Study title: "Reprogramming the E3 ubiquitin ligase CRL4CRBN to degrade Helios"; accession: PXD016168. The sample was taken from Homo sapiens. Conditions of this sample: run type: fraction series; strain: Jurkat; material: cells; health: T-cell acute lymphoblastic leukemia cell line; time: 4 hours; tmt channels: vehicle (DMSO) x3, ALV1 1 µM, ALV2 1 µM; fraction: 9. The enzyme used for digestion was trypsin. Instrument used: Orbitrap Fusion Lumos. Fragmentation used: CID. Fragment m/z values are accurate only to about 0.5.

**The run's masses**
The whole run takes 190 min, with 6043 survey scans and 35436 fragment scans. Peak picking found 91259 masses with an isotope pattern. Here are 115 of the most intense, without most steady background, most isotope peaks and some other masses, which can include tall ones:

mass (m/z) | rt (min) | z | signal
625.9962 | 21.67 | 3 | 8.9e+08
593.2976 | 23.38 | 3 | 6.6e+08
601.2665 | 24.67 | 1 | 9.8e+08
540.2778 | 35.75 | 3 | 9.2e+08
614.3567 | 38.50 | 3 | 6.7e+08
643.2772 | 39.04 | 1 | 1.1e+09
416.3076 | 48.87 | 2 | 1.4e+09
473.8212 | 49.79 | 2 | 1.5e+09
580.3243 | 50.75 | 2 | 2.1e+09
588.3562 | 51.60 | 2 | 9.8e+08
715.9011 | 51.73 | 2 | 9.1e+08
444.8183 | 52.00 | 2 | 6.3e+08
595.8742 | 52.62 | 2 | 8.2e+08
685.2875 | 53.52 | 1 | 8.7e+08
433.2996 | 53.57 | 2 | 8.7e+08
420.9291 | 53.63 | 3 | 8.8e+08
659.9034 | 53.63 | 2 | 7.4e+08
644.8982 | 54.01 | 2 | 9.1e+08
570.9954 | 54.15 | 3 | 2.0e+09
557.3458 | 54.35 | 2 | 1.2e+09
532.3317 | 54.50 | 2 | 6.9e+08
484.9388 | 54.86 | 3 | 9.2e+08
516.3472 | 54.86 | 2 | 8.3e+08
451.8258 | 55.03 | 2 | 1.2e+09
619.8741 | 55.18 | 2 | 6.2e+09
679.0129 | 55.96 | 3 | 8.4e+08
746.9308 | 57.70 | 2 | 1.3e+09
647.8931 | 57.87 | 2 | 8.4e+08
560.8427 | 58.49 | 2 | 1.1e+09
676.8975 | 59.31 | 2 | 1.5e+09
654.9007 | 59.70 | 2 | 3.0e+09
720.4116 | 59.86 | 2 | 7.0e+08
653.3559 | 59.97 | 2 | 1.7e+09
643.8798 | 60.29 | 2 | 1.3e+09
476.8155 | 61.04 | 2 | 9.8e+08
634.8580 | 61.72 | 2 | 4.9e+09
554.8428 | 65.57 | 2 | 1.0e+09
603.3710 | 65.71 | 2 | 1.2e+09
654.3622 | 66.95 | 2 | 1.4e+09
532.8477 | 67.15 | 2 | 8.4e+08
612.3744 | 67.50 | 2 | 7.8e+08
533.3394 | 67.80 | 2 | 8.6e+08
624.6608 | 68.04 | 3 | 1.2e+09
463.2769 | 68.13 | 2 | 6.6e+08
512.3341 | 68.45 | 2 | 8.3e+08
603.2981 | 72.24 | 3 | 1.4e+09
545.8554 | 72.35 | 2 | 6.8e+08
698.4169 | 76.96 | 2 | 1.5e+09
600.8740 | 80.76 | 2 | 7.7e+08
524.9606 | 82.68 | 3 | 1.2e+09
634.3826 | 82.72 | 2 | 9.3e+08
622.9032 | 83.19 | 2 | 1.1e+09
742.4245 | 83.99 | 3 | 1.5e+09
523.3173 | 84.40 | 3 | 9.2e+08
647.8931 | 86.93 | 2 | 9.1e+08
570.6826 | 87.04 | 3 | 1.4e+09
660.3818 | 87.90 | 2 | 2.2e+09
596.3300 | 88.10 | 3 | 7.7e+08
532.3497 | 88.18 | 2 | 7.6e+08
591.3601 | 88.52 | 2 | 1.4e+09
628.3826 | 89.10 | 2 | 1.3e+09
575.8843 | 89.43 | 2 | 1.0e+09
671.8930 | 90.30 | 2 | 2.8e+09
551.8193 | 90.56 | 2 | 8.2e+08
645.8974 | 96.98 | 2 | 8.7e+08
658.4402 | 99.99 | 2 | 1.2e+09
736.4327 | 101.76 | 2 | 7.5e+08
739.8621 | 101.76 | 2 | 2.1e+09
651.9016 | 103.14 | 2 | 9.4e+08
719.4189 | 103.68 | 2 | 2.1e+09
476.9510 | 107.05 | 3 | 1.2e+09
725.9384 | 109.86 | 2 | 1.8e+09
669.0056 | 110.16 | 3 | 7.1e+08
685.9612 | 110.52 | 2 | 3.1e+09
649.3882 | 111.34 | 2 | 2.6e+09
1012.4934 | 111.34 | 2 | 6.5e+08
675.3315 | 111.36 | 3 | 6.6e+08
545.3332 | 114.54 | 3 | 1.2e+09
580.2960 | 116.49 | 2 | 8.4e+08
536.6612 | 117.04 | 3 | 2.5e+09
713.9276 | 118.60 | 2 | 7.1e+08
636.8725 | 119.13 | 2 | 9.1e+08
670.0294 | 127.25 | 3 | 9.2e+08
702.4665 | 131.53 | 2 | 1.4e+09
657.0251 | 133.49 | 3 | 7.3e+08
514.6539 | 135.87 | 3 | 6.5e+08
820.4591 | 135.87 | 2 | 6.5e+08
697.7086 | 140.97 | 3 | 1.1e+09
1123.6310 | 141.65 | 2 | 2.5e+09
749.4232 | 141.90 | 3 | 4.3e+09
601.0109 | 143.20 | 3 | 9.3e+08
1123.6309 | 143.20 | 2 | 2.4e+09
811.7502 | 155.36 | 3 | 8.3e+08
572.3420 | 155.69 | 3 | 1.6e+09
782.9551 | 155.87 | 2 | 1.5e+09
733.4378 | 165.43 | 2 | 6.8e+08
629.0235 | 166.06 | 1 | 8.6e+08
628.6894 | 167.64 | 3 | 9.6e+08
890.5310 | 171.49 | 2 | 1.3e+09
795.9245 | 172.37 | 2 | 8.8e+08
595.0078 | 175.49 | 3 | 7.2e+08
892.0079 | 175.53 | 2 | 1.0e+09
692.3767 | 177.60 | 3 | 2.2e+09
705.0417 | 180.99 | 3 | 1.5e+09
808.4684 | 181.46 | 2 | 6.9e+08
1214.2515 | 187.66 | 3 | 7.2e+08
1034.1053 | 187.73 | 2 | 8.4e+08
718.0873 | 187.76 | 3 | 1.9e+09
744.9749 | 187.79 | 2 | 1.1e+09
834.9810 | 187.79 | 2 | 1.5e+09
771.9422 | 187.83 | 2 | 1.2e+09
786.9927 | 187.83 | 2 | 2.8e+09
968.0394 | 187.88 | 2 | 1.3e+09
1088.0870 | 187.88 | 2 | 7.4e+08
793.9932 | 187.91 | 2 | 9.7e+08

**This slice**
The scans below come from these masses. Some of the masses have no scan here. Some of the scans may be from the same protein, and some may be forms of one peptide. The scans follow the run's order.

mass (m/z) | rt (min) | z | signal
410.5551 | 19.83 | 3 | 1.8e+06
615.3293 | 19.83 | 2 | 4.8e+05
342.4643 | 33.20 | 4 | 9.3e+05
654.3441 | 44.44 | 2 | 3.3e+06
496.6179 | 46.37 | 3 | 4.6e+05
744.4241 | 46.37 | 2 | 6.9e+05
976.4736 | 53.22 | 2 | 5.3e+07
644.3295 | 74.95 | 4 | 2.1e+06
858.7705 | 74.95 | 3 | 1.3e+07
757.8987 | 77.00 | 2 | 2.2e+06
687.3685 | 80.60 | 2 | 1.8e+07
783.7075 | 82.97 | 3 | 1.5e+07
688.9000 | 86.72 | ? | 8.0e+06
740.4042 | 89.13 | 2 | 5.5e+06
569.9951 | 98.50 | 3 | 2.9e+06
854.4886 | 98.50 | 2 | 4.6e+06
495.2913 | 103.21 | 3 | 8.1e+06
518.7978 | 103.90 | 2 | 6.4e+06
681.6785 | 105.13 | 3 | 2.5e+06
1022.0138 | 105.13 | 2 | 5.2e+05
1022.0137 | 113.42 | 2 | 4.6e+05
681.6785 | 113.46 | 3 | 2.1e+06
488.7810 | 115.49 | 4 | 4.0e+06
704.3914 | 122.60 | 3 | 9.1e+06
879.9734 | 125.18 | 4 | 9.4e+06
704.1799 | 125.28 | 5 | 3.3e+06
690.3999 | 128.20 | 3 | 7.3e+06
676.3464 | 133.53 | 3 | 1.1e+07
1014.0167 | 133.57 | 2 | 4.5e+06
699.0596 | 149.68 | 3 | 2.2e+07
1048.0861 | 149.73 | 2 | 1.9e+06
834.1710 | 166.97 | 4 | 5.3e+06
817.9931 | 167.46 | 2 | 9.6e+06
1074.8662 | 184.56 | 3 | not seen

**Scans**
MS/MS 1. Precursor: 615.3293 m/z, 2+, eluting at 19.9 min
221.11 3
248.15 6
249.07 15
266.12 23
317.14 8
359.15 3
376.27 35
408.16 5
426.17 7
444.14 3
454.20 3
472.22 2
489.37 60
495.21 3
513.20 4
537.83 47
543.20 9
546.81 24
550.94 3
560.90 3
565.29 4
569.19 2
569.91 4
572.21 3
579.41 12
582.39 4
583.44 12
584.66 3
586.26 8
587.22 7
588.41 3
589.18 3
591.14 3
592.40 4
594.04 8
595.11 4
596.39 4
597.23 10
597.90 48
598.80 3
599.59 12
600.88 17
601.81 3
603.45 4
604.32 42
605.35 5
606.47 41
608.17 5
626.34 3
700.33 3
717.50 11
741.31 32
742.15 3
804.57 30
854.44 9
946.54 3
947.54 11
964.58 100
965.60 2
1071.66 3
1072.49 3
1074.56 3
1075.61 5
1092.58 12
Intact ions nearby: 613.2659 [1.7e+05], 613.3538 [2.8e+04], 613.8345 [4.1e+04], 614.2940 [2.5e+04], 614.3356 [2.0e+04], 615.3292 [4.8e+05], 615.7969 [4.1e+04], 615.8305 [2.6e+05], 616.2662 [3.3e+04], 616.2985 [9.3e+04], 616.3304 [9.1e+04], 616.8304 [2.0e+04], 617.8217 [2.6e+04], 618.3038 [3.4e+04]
Interpretation: HQC[+57.0215]SIDLK[+229.1629]
Assignment confidence: very high
Protein: Protein DDI1 homolog 2 (DDI2, Q5TDH0) (or a close relative)
Peak annotations:
y1	376.27
y2	489.37
y3	604.32
y4	717.50
y5	804.57
y6	964.58
y7	1092.58
y7^2+	546.81
b2	266.12
b3	426.17
b4	513.20
b5	626.34
b6	741.31
b7	854.44
y6-H2O	946.54
y6-NH3	947.54
y7-H2O	1074.56
y7-NH3	1075.61
y7-H2O^2+	537.83
b2-H2O	248.15
b2-NH3	249.07
b3-H2O	408.16
b4-H2O	495.21
precursor-H2O^2+	606.47
y3 iso1	605.35
b6 iso1	742.15
y6 iso1	965.60

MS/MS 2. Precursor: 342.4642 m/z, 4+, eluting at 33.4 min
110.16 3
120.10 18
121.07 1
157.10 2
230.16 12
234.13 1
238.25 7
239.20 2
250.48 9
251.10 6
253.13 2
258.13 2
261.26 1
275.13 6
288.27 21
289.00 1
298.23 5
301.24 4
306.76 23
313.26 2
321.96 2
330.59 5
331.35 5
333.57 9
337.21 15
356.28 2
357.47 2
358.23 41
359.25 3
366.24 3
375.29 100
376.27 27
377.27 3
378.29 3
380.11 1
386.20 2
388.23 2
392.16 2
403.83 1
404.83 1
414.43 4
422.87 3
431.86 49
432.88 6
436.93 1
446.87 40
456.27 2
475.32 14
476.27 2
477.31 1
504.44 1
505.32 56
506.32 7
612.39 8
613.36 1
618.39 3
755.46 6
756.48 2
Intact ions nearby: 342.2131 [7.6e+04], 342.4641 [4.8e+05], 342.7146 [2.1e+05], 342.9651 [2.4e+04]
Interpretation: [+229.1629]-AGFLHHVK[+229.1629]
Assignment confidence: very high
Protein: Ankyrin repeat and LEM domain-containing protein 2 (ANKLE2, Q86XL3)
Peak annotations:
y1	376.27
y2	475.32
y2^2+	238.25
y3	612.39
y3^2+	306.76
y4^2+	375.29
y4^3+	250.48
y5^2+	431.86
y5^3+	288.27
y6^3+	337.21
b1	301.24
b2	358.23
b4	618.39
b5	755.46
b5^2+	378.29
b6^2+	446.87
b3 or y6^2+	505.32
immonium H	110.16
immonium F	120.10
y1 iso1	377.27
y2 iso1	476.27
y3 iso1	613.36
b5 iso1	756.48

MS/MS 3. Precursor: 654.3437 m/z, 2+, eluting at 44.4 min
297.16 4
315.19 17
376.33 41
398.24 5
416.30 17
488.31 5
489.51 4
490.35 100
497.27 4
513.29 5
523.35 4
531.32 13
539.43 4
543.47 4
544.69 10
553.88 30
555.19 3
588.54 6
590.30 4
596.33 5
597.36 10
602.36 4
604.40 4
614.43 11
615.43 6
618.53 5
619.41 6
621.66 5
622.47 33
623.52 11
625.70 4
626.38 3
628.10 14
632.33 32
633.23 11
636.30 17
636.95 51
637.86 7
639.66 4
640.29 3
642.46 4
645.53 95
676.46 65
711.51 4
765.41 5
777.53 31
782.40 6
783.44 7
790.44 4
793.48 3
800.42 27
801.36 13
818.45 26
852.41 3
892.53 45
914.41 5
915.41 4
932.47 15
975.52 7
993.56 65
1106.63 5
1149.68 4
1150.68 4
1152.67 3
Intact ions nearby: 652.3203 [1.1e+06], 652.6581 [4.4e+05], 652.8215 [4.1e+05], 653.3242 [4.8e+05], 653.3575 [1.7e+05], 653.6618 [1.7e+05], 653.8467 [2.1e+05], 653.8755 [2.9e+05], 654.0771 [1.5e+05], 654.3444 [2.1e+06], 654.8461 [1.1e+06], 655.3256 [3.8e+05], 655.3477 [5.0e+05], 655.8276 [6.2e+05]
Interpretation: NSLTDTWNK[+229.1629]
Assignment confidence: very high
Protein: Outer kinetochore KNL1 complex subunit KNL1 (KNL1, Q8NG31)
Peak annotations:
y1	376.33
y2	490.35
y3	676.46
y4	777.53
y5	892.53
y6	993.56
y6^2+	497.27
y7	1106.63
y7^2+	553.88
y8^2+	597.36
b3	315.19
b4	416.30
b5	531.32
b6	632.33
b7	818.45
b8	932.47
y6-H2O	975.52
b3-H2O	297.16
b4-H2O	398.24
b5-H2O	513.29
b6-H2O	614.43
b7-H2O	800.42
b8-H2O	914.41
a7	790.44
precursor-H2O^2+	645.53
b6 iso1	633.23

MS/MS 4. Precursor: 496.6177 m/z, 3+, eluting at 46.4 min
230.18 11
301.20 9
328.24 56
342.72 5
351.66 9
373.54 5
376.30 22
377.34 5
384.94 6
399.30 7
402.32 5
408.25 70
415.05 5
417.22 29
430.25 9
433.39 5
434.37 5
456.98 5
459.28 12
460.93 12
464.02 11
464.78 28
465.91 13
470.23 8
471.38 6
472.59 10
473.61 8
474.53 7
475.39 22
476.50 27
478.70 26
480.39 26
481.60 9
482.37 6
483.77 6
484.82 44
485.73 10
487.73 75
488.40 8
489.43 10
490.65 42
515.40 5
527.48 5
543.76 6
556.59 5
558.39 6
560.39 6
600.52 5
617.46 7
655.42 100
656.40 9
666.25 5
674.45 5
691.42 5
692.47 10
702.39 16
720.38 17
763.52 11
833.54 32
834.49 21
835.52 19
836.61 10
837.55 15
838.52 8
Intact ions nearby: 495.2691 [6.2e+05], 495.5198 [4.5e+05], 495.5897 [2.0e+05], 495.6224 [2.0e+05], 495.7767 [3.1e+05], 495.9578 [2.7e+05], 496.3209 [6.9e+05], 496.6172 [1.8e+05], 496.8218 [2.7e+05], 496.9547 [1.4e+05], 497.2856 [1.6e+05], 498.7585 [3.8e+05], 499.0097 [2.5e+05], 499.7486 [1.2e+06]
Interpretation: [+229.1629]-ATSGSSLPVGINR
Assignment confidence: very high
Protein: Rap guanine nucleotide exchange factor 1 (RAPGEF1, Q13905)
Peak annotations:
y4	459.28
y4^2+	230.18
y5	558.39
y6	655.42
y6^2+	328.24
y7^2+	384.94
b1	301.20
b3	489.43
b6	720.38
b7	833.54
b7^2+	417.22
b9^2+	515.40
b11^2+	600.52
b6-H2O	702.39
b7-H2O^2+	408.25
precursor-H2O^3+	490.65
y6 iso1	656.40
b7 iso1	834.49

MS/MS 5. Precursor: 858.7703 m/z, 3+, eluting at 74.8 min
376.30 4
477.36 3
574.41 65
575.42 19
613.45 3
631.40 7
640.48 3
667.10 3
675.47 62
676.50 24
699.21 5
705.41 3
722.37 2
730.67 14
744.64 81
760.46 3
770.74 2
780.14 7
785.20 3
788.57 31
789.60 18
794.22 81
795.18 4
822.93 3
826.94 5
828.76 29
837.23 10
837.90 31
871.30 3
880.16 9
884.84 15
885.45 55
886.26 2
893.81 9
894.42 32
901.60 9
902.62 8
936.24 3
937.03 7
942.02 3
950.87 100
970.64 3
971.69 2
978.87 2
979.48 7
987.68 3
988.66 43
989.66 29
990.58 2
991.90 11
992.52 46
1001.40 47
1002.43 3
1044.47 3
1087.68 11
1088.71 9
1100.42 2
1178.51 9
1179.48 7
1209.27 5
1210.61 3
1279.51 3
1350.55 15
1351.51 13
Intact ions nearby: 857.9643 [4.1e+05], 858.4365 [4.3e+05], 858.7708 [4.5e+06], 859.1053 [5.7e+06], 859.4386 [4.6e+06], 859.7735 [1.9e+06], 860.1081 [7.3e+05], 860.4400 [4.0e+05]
Interpretation: [+229.1629]-EEC[+57.0215]GPC[+57.0215]TDTAHVSLITPTK[+229.1629]
Assignment confidence: very high
Protein: AN1-type zinc finger protein 3 (ZFAND3, Q9H8U3)
Peak annotations:
y1	376.30
y2	477.36
y3	574.41
y4	675.47
y5	788.57
y6	901.60
y7	988.66
y8	1087.68
b4	705.41
b8	1178.51
b9	1279.51
b10	1350.55
b11^2+	744.64
b12^2+	794.22
b13^2+	837.23
b14^2+	893.81
b15^2+	950.87
b16^2+	1001.40
y7-H2O	970.64
b14-H2O^2+	884.84
b16-H2O^2+	991.90
y3 iso1	575.42
y4 iso1	676.50
y5 iso1	789.60
y7 iso1	989.66
y8 iso1	1088.71
b8 iso1	1179.48
b10 iso1	1351.51

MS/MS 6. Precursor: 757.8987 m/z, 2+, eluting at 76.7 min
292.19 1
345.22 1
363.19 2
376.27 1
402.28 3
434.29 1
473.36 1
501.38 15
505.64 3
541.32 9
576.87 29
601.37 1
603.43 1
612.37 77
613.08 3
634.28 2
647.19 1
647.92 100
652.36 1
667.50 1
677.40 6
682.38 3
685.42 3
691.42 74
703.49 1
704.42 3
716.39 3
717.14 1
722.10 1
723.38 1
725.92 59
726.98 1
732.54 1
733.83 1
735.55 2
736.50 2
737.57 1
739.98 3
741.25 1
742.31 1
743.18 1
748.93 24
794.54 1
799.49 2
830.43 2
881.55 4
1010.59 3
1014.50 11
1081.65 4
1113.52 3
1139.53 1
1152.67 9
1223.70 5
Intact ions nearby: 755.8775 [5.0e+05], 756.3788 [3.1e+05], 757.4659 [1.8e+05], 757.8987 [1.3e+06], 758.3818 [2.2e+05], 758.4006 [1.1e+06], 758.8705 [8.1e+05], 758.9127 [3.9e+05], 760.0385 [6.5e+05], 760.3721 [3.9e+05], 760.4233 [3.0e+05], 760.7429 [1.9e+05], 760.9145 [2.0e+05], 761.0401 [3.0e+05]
Interpretation: [+229.1629]-TAVPSPVEAAAASD
Assignment confidence: very high
Protein: N-alpha-acetyltransferase 30 (NAA30, Q147X3)
Peak annotations:
y4	363.19
y7	634.28
y11	1014.50
y12	1113.52
b2	402.28
b3	501.38
b5	685.42
b7	881.55
b8	1010.59
b9	1081.65
b10	1152.67
b11	1223.70
precursor-H2O^2+	748.93

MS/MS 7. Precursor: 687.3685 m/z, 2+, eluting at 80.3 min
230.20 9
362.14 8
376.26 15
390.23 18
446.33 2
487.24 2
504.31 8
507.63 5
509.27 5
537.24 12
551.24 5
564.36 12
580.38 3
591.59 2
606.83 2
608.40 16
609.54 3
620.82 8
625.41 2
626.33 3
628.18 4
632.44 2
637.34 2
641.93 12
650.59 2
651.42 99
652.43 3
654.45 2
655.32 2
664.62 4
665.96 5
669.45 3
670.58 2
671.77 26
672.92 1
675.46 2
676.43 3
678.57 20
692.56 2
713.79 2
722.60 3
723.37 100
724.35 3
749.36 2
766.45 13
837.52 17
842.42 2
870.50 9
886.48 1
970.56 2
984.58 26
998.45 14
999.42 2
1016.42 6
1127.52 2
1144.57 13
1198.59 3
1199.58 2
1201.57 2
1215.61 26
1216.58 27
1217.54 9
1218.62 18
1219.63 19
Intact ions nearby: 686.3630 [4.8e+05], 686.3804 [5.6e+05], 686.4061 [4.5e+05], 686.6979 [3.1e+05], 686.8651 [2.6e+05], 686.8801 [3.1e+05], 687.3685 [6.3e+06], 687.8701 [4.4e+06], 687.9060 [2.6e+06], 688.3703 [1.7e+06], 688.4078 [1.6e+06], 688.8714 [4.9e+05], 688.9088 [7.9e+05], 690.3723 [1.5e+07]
Interpretation: [+229.1629]-C[+57.0215]FADFQK[+229.1629]
Assignment confidence: very high
Protein: AN1-type zinc finger protein 3 (ZFAND3, Q9H8U3)
Peak annotations:
y1	376.26
y2	504.31
y3	651.42
y4	766.45
y5	837.52
y6	984.58
b1	390.23
b2	537.24
b3	608.40
b4	723.37
b5	870.50
b6	998.45
a1	362.14
a2	509.27
a3	580.38
a5	842.42
precursor-H2O^2+	678.57
b3 iso1	609.54
y3 iso1	652.43
b4 iso1	724.35
b6 iso1	999.42

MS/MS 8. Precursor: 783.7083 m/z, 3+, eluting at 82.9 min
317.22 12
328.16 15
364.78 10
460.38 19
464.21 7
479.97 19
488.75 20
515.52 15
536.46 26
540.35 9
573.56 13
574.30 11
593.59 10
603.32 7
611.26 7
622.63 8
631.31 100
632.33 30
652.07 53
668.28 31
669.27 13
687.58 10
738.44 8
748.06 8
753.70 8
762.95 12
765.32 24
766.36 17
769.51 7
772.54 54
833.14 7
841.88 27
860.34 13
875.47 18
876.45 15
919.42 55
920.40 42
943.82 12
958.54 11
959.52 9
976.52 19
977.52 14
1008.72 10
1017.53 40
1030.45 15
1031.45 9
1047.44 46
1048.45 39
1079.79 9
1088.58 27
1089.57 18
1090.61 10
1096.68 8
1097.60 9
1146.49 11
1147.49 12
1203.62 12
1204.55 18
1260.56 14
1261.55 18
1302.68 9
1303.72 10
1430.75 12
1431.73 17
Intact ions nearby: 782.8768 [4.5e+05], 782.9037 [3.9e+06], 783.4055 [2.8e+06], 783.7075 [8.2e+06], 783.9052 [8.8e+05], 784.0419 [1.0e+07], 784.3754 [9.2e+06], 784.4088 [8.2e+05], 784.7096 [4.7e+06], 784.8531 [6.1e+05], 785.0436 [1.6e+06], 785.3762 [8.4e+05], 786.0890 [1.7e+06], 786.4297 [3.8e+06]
Interpretation: [+229.1629]-SPGC[+57.0215]PFTLNVQHNGFC[+57.0215]ER
Assignment confidence: very high
Protein: Tumor necrosis factor alpha-induced protein 3 (TNFAIP3, P21580)
Peak annotations:
y3	464.21
y4	611.26
y5	668.28
y7	919.42
y7^2+	460.38
y8	1047.44
y9	1146.49
y10	1260.56
y11^2+	687.58
b1	317.22
b4	631.31
b6	875.47
b7	976.52
b9	1203.62
b10	1302.68
b10^2+	652.07
b11	1430.75
b13^2+	841.88
b15^2+	943.82
y6-NH3	765.32
y8-NH3	1030.45
b7-H2O	958.54
b13-NH3^2+	833.14
a4	603.32
b4 iso1	632.33
y5 iso1	669.27
b7 iso1	977.52
y8-NH3 iso1	1031.45

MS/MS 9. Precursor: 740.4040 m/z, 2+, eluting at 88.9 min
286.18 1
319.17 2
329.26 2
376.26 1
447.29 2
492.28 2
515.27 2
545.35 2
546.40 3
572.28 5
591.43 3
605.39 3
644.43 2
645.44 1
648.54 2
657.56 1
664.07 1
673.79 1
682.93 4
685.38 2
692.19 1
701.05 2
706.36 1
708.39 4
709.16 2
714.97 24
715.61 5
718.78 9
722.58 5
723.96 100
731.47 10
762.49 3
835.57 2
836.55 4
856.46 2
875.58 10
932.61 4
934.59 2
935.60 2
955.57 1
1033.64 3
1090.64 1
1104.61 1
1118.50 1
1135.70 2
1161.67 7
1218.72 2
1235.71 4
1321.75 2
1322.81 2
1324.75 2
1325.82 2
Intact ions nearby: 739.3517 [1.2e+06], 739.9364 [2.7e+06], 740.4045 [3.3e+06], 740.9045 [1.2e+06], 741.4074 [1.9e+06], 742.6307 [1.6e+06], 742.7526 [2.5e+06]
Interpretation: [+229.1629]-M[+15.9949]ISQGNNNK[+229.1629]
Assignment confidence: low
Protein: CCR4-NOT transcription complex subunit 10 (CNOT10, Q9H9A5), if the peptide is right
Peak annotations:
y4	718.78
b5	762.49
precursor-H2O^2+	731.47

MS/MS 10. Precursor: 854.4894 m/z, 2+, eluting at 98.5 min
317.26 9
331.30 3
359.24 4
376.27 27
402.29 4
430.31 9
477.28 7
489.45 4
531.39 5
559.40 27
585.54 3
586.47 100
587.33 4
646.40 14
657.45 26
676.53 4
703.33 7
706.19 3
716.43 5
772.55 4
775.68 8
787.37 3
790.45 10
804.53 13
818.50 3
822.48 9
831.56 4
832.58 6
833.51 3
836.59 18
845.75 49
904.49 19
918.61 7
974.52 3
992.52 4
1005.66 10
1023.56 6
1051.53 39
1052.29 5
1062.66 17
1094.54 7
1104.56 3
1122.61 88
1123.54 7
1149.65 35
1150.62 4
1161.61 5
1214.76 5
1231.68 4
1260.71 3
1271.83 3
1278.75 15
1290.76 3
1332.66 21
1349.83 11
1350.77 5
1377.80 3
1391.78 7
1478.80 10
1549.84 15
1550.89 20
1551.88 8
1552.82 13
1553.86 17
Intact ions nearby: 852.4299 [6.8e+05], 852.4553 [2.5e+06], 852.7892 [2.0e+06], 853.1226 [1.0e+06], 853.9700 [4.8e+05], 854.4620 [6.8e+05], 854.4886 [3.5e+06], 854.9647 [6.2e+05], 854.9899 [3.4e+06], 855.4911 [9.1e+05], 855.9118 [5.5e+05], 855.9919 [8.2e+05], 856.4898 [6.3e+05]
Interpretation: [+229.1629]-SLESGSNFAPLK[+229.1629]
Assignment confidence: very high
Protein: Tumor necrosis factor alpha-induced protein 3 (TNFAIP3, P21580)
Peak annotations:
y1	376.27
y2	489.45
y3	586.47
y4	657.45
y5	804.53
y6	918.61
y7	1005.66
y8	1062.66
y9	1149.65
y10	1278.75
y11	1391.78
b1	317.26
b2	430.31
b3	559.40
b4	646.40
b5	703.33
b6	790.45
b7	904.49
b8	1051.53
b9	1122.61
b11	1332.66
y1-NH3	359.24
y10-H2O	1260.71
b6-H2O	772.55
b9-H2O	1104.56
a2	402.29
a3	531.39
a8	1023.56
a9	1094.54
precursor-H2O^2+	845.75
y3 iso1	587.33
b9 iso1	1123.54
y9 iso1	1150.62

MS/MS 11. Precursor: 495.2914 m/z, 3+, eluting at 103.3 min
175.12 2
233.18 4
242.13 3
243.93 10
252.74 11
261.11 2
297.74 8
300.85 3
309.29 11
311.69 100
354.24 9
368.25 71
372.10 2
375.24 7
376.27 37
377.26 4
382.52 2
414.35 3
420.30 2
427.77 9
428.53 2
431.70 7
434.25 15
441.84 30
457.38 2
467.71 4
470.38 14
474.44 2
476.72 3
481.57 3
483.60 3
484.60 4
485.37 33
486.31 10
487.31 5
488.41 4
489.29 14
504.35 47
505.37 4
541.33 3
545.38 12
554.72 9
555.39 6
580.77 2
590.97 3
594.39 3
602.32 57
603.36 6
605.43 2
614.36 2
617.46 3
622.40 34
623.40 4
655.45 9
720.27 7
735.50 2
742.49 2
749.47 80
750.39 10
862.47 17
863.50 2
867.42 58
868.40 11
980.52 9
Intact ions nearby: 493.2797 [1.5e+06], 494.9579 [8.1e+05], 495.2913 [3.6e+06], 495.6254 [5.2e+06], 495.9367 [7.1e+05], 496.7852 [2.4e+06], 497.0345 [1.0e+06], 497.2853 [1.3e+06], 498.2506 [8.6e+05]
Interpretation: [+229.1629]-AIAHLFGGIAER
Assignment confidence: very high
Protein: Kinesin-like protein KIF21B (KIF21B, O75037)
Peak annotations:
y1	175.12
y5	545.38
y6	602.32
y7	749.47
y8	862.47
y8^2+	431.70
b2	414.35
b3	485.37
b4	622.40
b4^2+	311.69
b5	735.50
b5^2+	368.25
b6^2+	441.84
b9^2+	555.39
b10^2+	590.97
b11^2+	655.45
a3	457.38
a4	594.39
b7^2+ or y4-H2O	470.38
precursor-H2O^3+	489.29
b3 iso1	486.31
y6 iso1	603.36
b4 iso1	623.40
y7 iso1	750.39
y8 iso1	863.50

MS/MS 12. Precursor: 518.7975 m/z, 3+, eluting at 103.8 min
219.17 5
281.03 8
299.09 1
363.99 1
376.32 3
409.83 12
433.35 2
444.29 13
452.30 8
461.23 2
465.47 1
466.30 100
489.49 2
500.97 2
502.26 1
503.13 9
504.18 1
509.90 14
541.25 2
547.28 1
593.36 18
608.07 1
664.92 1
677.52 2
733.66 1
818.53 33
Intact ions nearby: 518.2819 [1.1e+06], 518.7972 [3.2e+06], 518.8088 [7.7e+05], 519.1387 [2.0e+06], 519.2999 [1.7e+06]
Interpretation: no confident match

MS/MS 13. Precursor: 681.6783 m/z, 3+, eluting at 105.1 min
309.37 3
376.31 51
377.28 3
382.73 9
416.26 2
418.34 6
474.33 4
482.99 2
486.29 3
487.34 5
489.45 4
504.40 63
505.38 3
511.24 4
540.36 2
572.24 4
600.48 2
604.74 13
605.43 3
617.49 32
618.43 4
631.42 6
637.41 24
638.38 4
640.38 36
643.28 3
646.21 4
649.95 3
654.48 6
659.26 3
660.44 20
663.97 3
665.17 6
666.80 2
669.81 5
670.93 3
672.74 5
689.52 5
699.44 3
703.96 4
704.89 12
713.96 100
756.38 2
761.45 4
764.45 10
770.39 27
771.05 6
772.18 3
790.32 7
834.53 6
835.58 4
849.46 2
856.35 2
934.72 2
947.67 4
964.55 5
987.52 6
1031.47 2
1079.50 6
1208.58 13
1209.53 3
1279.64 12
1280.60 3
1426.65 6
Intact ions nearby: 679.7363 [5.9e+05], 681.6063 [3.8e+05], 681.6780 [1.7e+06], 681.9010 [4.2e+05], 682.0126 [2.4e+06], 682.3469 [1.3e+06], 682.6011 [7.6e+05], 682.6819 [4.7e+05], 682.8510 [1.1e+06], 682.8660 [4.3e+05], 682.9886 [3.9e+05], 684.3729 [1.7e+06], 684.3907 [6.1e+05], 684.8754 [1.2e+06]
Interpretation: [+229.1629]-LMYPDDDEAM[+15.9949]LQK[+229.1629]
Assignment confidence: very high
Protein: Ankyrin repeat and LEM domain-containing protein 2 (ANKLE2, Q86XL3)
Peak annotations:
y1	376.31
y2	504.40
y3	617.49
y3^2+	309.37
y4	764.45
y4^2+	382.73
y5^2+	418.34
y10^2+	703.96
b2	474.33
b3	637.41
b5	849.46
b8	1208.58
b8^2+	604.74
b9	1279.64
b9^2+	640.38
b10	1426.65
b10^2+	713.96
b11^2+	770.39
b12^2+	834.53
y2-NH3	487.34
b10-H2O^2+	704.89
y1 iso1	377.28
y2 iso1	505.38
y3 iso1	618.43
b3 iso1	638.38
b8 iso1	1209.53
b9 iso1	1280.60

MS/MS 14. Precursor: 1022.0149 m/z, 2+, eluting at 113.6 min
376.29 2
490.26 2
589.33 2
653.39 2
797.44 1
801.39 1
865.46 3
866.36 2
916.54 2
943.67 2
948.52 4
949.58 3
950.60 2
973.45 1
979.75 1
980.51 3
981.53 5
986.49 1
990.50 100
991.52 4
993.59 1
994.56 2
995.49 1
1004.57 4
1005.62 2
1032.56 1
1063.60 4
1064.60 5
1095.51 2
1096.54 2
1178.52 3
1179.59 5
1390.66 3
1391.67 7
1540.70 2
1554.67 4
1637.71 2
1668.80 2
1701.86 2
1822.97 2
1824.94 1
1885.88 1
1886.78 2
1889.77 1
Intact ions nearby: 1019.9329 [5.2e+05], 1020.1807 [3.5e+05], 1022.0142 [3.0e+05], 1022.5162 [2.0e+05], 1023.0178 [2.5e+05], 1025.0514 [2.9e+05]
Interpretation: [+229.1629]-LM[+15.9949]YPDDDEAMLQK[+229.1629]
Assignment confidence: high
Protein: Ankyrin repeat and LEM domain-containing protein 2 (ANKLE2, Q86XL3)
Peak annotations:
y1	376.29
y6	948.52
y7	1063.60
y8	1178.52
y10	1390.66
b2	490.26
b3	653.39
b5	865.46
b6	980.51
b7	1095.51
y6 iso1	949.58

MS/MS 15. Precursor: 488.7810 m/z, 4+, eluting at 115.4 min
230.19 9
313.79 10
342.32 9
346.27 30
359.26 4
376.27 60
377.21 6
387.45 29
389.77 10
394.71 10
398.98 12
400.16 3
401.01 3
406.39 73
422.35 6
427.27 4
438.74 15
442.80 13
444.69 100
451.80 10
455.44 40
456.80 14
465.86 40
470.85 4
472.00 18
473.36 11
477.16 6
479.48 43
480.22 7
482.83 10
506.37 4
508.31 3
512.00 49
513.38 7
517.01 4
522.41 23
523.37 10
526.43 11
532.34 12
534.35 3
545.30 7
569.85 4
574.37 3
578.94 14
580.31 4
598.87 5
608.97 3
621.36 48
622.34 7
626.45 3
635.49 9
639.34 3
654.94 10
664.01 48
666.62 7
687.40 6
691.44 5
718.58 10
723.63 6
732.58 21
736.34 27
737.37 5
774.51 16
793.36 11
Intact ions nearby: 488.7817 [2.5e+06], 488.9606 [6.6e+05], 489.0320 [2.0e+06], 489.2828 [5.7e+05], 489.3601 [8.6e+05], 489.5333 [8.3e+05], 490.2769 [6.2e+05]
Interpretation: [+229.1629]-EFDN[+0.9840]GHLLLGHLK[+229.1629]
Assignment confidence: very high
Protein: E3 SUMO-protein ligase ZNF451 (ZNF451, Q9Y4E5)
Peak annotations:
y1	376.27
y3	626.45
y3^2+	313.79
y5^2+	398.98
y6^2+	455.44
y7^2+	512.00
y8^3+	387.45
y9^2+	608.97
y9^3+	406.39
y10^3+	444.69
b2	506.37
b3	621.36
b4	736.34
b5	793.36
b6^2+	465.86
b7^2+	522.41
b8^2+	578.94
b9^2+	635.49
b10^2+	664.01
b11^2+	732.58
b6-H2O^2+	456.80
b10-H2O^2+	654.94
y1 iso1	377.21
b3 iso1	622.34
b4 iso1	737.37

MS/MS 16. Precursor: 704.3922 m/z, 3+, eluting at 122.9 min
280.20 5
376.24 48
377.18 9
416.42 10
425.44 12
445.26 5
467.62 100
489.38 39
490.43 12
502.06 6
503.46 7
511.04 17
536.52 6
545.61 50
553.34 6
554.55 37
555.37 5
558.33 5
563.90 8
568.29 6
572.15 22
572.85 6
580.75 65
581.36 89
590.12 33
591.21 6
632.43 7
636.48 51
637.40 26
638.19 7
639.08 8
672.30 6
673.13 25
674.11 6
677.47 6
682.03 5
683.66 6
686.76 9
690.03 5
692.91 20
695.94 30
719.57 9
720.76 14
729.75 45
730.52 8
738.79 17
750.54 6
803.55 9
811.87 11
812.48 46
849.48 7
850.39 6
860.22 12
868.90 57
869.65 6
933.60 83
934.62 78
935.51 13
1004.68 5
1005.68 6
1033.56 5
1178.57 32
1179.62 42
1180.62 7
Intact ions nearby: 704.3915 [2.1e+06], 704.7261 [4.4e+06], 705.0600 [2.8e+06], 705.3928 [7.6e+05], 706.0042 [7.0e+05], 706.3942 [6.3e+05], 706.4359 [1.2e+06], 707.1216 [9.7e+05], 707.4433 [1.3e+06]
Interpretation: [+229.1629]-SVM[+15.9949]NTAGNSAPSLFLK[+229.1629]
Assignment confidence: very high
Protein: CCR4-NOT transcription complex subunit 10 (CNOT10, Q9H9A5)
Peak annotations:
y1	376.24
y2	489.38
y3	636.48
y6	933.60
y7	1004.68
b2	416.42
b4	677.47
b6	849.48
b6^2+	425.44
b8^2+	511.04
b9^2+	554.55
b10	1178.57
b10^2+	590.12
b12^2+	682.03
b13^2+	738.79
b14^2+	811.87
b15^2+	868.90
b10-H2O^2+	580.75
y1 iso1	377.18
y2 iso1	490.43
y3 iso1	637.40

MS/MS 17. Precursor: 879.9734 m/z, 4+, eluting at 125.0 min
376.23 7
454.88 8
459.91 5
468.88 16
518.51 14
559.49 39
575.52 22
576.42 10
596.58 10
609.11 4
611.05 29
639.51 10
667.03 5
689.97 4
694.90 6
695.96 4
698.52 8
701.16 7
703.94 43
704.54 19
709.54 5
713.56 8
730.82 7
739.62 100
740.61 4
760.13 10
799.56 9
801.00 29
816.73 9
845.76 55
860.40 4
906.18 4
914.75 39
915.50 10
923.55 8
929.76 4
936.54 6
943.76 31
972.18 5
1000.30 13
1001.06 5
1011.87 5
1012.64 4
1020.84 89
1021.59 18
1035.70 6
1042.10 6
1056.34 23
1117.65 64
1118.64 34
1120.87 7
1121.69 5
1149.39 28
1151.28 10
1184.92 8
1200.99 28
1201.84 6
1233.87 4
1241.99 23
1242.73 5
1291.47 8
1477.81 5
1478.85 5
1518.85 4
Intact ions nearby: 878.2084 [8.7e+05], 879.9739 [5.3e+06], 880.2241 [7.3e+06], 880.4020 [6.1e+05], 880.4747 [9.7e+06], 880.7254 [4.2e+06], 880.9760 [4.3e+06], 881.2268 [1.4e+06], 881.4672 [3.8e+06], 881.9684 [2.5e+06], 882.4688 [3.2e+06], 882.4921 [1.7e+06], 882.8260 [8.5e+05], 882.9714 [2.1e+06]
Interpretation: [+229.1629]-QVIQTHVNAGEAPDPVITSNVPC[+57.0215]FHSIK[+229.1629]
Assignment confidence: very high
Protein: Outer kinetochore KNL1 complex subunit KNL1 (KNL1, Q8NG31)
Peak annotations:
y1	376.23
y4	713.56
y5	860.40
y7	1117.65
y8^2+	609.11
y10^2+	709.54
y11	1518.85
y11^2+	760.13
y12^2+	816.73
y14^2+	914.75
y15^2+	972.18
y16^2+	1020.84
y17^2+	1056.34
y18^2+	1120.87
y19^2+	1149.39
y20^2+	1184.92
y21^2+	1241.99
y22^2+	1291.47
b4	698.52
b5	799.56
b6	936.54
b6^2+	468.88
b7	1035.70
b7^2+	518.51
b8^2+	575.52
b9^2+	611.05
b10^2+	639.51
b11^2+	703.94
b12	1477.81
b12^2+	739.62
b14^2+	845.76
b16^2+	943.76
b17^2+	1000.30
b20^2+	1151.28
b21^2+	1200.99
y7^2+ or y3-NH3	559.49
y7 iso1	1118.64
b12 iso1	1478.85

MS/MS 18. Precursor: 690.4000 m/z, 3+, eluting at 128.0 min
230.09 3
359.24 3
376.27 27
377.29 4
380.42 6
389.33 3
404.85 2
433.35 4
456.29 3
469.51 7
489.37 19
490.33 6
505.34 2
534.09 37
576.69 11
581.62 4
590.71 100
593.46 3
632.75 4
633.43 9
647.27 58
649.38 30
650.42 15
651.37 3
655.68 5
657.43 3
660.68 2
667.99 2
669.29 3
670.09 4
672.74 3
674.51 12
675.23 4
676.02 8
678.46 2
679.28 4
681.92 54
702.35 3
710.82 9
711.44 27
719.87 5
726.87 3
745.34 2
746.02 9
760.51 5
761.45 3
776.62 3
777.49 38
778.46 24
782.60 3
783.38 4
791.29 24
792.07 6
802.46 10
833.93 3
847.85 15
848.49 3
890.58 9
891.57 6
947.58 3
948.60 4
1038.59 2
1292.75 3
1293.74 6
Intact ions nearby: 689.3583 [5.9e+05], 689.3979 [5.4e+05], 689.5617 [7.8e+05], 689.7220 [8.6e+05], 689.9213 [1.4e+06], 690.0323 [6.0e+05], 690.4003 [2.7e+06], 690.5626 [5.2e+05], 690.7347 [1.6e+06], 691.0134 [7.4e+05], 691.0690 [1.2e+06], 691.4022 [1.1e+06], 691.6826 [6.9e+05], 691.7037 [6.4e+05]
Interpretation: [+229.1629]-LIHSQEELIQC[+57.0215]LK[+229.1629]
Assignment confidence: very high
Protein: Kinesin-like protein KIF21B (KIF21B, O75037)
Peak annotations:
y1	376.27
y2	489.37
y3	649.38
y4	777.49
y4^2+	389.33
y5	890.58
y12^3+	576.69
b2	456.29
b3	593.46
b5^2+	404.85
b6^2+	469.51
b7^2+	534.09
b8^2+	590.71
b9	1292.75
b9^2+	647.27
b10^2+	710.82
b11^2+	791.29
b12^2+	847.85
y1-NH3	359.24
y4-NH3	760.51
y1 iso1	377.29
y2 iso1	490.33
y3 iso1	650.42
y4-NH3 iso1	761.45
y4 iso1	778.46
y5 iso1	891.57

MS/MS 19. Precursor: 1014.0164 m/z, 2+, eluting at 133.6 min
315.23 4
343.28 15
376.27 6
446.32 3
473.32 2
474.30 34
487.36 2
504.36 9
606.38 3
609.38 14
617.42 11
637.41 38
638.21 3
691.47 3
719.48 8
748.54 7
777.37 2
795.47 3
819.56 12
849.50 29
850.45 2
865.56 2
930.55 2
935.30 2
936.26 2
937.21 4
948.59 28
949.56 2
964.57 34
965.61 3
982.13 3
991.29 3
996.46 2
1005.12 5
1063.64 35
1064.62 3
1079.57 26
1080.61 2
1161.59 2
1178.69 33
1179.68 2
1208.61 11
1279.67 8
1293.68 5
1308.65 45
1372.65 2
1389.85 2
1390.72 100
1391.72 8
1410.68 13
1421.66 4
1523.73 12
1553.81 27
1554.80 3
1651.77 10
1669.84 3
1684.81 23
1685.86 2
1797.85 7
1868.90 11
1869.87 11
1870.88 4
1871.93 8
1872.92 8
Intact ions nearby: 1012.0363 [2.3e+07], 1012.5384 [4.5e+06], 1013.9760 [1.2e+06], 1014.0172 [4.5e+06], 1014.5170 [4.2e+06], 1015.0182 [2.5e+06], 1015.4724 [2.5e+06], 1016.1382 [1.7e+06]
Compared with scan 13, the neutral mass is about 15.99 Da lighter. Shared peaks include that scan's b2, b3, b5, b8, b9, y1, y2 and y3. Moved by the same mass: scan 13's b10 to 1410.68, y4 to 748.54.
Interpretation: [+229.1629]-LMYPDDDEAMLQK[+229.1629]
Assignment confidence: very high
Protein: Ankyrin repeat and LEM domain-containing protein 2 (ANKLE2, Q86XL3)
Peak annotations:
y1	376.27
y2	504.36
y3	617.42
y4	748.54
y5	819.56
y6	948.59
y7	1063.64
y8	1178.69
y9	1293.68
y10	1390.72
y11	1553.81
y11^2+	777.37
y12	1684.81
b1	343.28
b2	474.30
b3	637.41
b5	849.50
b6	964.57
b7	1079.57
b8	1208.61
b9	1279.67
b10	1410.68
b11	1523.73
b12	1651.77
y2-NH3	487.36
y6-H2O	930.55
y8-NH3	1161.59
y10-H2O	1372.65
a1	315.23
a2	446.32
a3	609.38
precursor-H2O^2+	1005.12
b3 iso1	638.21
b5 iso1	850.45
y6 iso1	949.56
b6 iso1	965.61
y7 iso1	1064.62
b7 iso1	1080.61
y8 iso1	1179.68
y10 iso1	1391.72
y11 iso1	1554.80
y12 iso1	1685.86

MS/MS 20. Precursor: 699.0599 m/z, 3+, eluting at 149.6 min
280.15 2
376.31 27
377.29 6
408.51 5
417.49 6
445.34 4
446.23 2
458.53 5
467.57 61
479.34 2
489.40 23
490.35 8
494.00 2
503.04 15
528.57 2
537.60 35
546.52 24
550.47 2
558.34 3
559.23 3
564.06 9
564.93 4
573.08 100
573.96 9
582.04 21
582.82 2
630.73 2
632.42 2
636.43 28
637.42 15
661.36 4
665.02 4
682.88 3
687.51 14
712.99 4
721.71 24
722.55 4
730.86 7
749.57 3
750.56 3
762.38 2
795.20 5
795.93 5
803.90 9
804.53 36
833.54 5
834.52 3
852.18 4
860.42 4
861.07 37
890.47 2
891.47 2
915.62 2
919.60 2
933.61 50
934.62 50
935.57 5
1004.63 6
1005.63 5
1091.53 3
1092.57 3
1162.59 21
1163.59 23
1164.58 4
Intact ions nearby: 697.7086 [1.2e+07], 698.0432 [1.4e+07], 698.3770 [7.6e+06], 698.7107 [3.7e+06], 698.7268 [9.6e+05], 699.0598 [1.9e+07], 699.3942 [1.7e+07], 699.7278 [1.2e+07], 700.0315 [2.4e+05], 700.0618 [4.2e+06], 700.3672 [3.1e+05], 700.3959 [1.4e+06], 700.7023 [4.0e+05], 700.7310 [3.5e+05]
Against scan 16, the neutral mass is about 16.00 Da lighter. Recurring here: that scan's y1, y2, y3 and y6. Moved by the same mass, divided by the ion's charge: scan 16's b4 to 661.36, b6 to 833.54, b10 to 1162.59, b10^2+ to 582.04, b14^2+ to 803.90.
Interpretation: [+229.1629]-SVMNTAGNSAPSLFLK[+229.1629]
Assignment confidence: very high
Protein: CCR4-NOT transcription complex subunit 10 (CNOT10, Q9H9A5)
Peak annotations:
y1	376.31
y2	489.40
y3	636.43
y4	749.57
y6	933.61
y6^2+	467.57
b4	661.36
b5	762.38
b6	833.54
b7	890.47
b9	1091.53
b10	1162.59
b10^2+	582.04
b14^2+	803.90
b15^2+	860.42
y6-H2O	915.62
b10-H2O^2+	573.08
b8^2+ or y7^2+	503.04
b9-H2O^2+ or y8-H2O^2+	537.60
y8^2+ or b9^2+	546.52
y1 iso1	377.29
y2 iso1	490.35
y3 iso1	637.42
b6 iso1	834.52

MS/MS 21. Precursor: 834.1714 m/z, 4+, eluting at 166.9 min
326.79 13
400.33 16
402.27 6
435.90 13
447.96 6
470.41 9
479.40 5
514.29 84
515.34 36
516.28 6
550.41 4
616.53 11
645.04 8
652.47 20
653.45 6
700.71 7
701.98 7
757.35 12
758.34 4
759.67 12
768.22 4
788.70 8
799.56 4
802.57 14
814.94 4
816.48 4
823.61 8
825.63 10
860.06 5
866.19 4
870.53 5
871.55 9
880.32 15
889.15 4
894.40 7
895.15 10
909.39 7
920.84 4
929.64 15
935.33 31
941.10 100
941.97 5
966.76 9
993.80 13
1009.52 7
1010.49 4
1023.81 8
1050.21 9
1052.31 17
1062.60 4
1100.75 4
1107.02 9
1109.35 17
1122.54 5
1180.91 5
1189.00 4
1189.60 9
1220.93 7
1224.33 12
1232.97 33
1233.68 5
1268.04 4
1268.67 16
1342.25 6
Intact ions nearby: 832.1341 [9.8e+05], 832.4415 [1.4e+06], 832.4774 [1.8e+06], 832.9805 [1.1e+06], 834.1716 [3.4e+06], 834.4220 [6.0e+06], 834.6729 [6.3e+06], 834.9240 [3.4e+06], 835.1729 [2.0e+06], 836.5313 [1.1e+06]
Interpretation: [+229.1629]-TALHFASC[+57.0215]NGNDQIVQLLLDHGADPNQR
Assignment confidence: very high
Protein: Ankyrin repeat domain-containing protein 54 (ANKRD54, Q6NXT1)
Peak annotations:
y4	514.29
y7	757.35
y8	894.40
y8^2+	447.96
y9	1009.52
y10	1122.54
y14^2+	788.70
y17^2+	966.76
y18^2+	1023.81
y19^2+	1052.31
y20^2+	1109.35
y21^2+	1189.00
y22^2+	1232.97
y23^2+	1268.04
y24^3+	895.15
b2	402.27
b4	652.47
b4^2+	326.79
b5	799.56
b6	870.53
b6^2+	435.90
b7^2+	479.40
b9^2+	616.53
b12^2+	759.67
b13^2+	823.61
b14^2+	880.32
b15^2+	929.64
b16^2+	993.80
b17^2+	1050.21
b18^2+	1107.02
b20^2+	1220.93
b24^3+	941.10
b5^2+ or y3-NH3	400.33
b4 iso1	653.45
y7 iso1	758.34
y9 iso1	1010.49

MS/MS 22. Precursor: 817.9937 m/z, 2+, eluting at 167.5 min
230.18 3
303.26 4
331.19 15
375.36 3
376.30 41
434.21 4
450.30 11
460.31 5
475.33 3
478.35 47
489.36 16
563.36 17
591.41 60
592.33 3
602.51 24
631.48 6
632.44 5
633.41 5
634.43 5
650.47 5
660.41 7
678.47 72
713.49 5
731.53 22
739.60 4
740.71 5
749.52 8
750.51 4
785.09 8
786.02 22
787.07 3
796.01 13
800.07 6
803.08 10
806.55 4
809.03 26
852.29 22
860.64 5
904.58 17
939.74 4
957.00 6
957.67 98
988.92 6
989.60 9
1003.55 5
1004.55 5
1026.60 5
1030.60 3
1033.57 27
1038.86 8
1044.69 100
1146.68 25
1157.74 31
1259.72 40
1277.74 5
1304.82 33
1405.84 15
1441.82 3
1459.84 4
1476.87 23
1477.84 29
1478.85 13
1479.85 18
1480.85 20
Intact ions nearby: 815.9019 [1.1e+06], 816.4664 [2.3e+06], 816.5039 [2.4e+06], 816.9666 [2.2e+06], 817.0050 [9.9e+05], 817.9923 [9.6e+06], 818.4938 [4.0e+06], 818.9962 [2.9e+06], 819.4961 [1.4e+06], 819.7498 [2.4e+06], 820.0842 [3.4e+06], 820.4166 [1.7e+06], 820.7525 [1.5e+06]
Interpretation: [+229.1629]-TFISPEELIK[+229.1629]
Assignment confidence: very high
Protein: Rap guanine nucleotide exchange factor 1 (RAPGEF1, Q13905)
Peak annotations:
y1	376.30
y2	489.36
y3	602.51
y4	731.53
y5	860.64
y6	957.67
y7	1044.69
y8	1157.74
y9	1304.82
b1	331.19
b2	478.35
b3	591.41
b4	678.47
b6	904.58
b7	1033.57
b8	1146.68
b9	1259.72
y4-H2O	713.49
y6-H2O	939.74
y7-H2O	1026.60
b2-H2O	460.31
b4-H2O	660.41
a1	303.26
a2	450.30
a3	563.36
a4	650.47
precursor-H2O^2+	809.03
b3 iso1	592.33

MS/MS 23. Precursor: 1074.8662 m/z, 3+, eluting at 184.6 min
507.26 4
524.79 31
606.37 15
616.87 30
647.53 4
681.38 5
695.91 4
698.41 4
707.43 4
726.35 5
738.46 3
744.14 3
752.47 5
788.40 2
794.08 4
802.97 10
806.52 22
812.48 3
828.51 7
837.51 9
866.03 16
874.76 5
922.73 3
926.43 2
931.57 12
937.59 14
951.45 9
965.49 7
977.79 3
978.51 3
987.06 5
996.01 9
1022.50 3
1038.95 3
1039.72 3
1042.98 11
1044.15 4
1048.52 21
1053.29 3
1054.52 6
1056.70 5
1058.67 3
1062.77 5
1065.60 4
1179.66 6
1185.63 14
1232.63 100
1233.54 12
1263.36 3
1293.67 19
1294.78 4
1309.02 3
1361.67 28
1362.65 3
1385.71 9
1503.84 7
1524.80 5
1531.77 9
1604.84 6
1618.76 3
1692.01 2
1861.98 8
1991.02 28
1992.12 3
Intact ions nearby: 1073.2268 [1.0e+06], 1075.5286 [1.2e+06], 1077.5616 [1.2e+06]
Interpretation: [+229.1629]-NYVTVMQNNPLTSGLEPSPPQC[+57.0215]DYIR
Assignment confidence: very high
Protein: SH2/SH3 adapter protein NCK1 (NCK1, P16333)
Peak annotations:
y5	726.35
y7	951.45
y8	1048.52
y8^2+	524.79
y10	1232.63
y10^2+	616.87
y11	1361.67
y11^2+	681.38
y13	1531.77
y14	1618.76
y17^2+	965.49
y18^2+	1022.50
y23^2+	1309.02
b2	507.26
b3	606.37
b4	707.43
b5	806.52
b6	937.59
b7	1065.60
b8	1179.66
b9	1293.67
b11	1503.84
b12	1604.84
b12^2+	802.97
b13	1692.01
b15	1861.98
b15^2+	931.57
b16	1991.02
b16^2+	996.01
b25^2+	1524.80
b5-H2O	788.40
b13-H2O^2+	837.51
b14-H2O^2+	866.03
b16-H2O^2+	987.06
y10 iso1	1233.54
b9 iso1	1294.78
y11 iso1	1362.65
b16 iso1	1992.12

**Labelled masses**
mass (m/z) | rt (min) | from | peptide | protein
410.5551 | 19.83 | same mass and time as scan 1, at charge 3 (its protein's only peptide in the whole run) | HQC[+57.0215]SIDLK[+229.1629] | DDI2 (or a close relative) (rests on one peptide)
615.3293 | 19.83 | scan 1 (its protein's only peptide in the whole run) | HQC[+57.0215]SIDLK[+229.1629] | DDI2 (or a close relative) (rests on one peptide)
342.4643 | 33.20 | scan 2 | [+229.1629]-AGFLHHVK[+229.1629] | ANKLE2
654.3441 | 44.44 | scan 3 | NSLTDTWNK[+229.1629] | KNL1
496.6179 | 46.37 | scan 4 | [+229.1629]-ATSGSSLPVGINR | RAPGEF1
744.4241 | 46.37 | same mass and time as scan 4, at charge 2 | [+229.1629]-ATSGSSLPVGINR | RAPGEF1
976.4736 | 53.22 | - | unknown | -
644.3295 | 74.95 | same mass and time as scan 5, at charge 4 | [+229.1629]-EEC[+57.0215]GPC[+57.0215]TDTAHVSLITPTK[+229.1629] | ZFAND3
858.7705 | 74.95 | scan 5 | [+229.1629]-EEC[+57.0215]GPC[+57.0215]TDTAHVSLITPTK[+229.1629] | ZFAND3
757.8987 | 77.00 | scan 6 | [+229.1629]-TAVPSPVEAAAASD | NAA30
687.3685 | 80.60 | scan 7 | [+229.1629]-C[+57.0215]FADFQK[+229.1629] | ZFAND3
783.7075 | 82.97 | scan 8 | [+229.1629]-SPGC[+57.0215]PFTLNVQHNGFC[+57.0215]ER | TNFAIP3
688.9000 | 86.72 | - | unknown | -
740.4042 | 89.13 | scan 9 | [+229.1629]-M[+15.9949]ISQGNNNK[+229.1629] (only a guess) | CNOT10, if the peptide is right
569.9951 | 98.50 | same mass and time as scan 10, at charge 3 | [+229.1629]-SLESGSNFAPLK[+229.1629] | TNFAIP3
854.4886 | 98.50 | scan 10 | [+229.1629]-SLESGSNFAPLK[+229.1629] | TNFAIP3
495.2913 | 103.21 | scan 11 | [+229.1629]-AIAHLFGGIAER | KIF21B
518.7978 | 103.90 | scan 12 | unknown | -
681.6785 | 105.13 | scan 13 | [+229.1629]-LMYPDDDEAM[+15.9949]LQK[+229.1629] | ANKLE2
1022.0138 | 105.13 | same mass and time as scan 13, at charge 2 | [+229.1629]-LMYPDDDEAM[+15.9949]LQK[+229.1629] | ANKLE2
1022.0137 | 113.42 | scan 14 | [+229.1629]-LM[+15.9949]YPDDDEAMLQK[+229.1629] | ANKLE2
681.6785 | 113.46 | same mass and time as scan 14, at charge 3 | [+229.1629]-LM[+15.9949]YPDDDEAMLQK[+229.1629] | ANKLE2
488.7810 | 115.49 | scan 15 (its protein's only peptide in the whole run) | [+229.1629]-EFDN[+0.9840]GHLLLGHLK[+229.1629] | ZNF451 (rests on one peptide)
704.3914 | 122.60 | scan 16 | [+229.1629]-SVM[+15.9949]NTAGNSAPSLFLK[+229.1629] | CNOT10
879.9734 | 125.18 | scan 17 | [+229.1629]-QVIQTHVNAGEAPDPVITSNVPC[+57.0215]FHSIK[+229.1629] | KNL1
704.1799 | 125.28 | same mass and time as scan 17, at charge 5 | [+229.1629]-QVIQTHVNAGEAPDPVITSNVPC[+57.0215]FHSIK[+229.1629] | KNL1
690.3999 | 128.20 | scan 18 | [+229.1629]-LIHSQEELIQC[+57.0215]LK[+229.1629] | KIF21B
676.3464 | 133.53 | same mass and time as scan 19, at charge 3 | [+229.1629]-LMYPDDDEAMLQK[+229.1629] | ANKLE2
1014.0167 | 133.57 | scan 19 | [+229.1629]-LMYPDDDEAMLQK[+229.1629] | ANKLE2
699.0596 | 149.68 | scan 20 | [+229.1629]-SVMNTAGNSAPSLFLK[+229.1629] | CNOT10
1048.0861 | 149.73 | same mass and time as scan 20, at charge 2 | [+229.1629]-SVMNTAGNSAPSLFLK[+229.1629] | CNOT10
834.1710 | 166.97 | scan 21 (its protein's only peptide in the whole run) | [+229.1629]-TALHFASC[+57.0215]NGNDQIVQLLLDHGADPNQR | ANKRD54 (rests on one peptide)
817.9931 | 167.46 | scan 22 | [+229.1629]-TFISPEELIK[+229.1629] | RAPGEF1
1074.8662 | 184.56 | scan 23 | [+229.1629]-NYVTVMQNNPLTSGLEPSPPQC[+57.0215]DYIR | NCK1

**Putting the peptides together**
- Scans 2, 13, 14 and 19: 2 peptides of Ankyrin repeat and LEM domain-containing protein 2 (ANKLE2, Q86XL3). These scans cover residues 382-394 and 547-554 of its 938 residues.
- Scans 3 and 17: 2 peptides of Outer kinetochore KNL1 complex subunit KNL1 (KNL1, Q8NG31). These scans cover residues 658-666 and 1557-1584 of its 2342 residues.
- Scans 4 and 22: 2 peptides of Rap guanine nucleotide exchange factor 1 (RAPGEF1, Q13905). These scans cover residues 309-321 and 725-734 of its 1077 residues.
- Scans 5 and 7: 2 peptides of AN1-type zinc finger protein 3 (ZFAND3, Q9H8U3). These scans cover residues 35-41 and 97-115 of its 227 residues.
- Scans 8 and 10: 2 peptides of Tumor necrosis factor alpha-induced protein 3 (TNFAIP3, P21580). These scans cover residues 217-228 and 480-497 of its 790 residues.
- Scans 11 and 18: 2 peptides of Kinesin-like protein KIF21B (KIF21B, O75037). These scans cover residues 116-127 and 193-205 of its 1637 residues.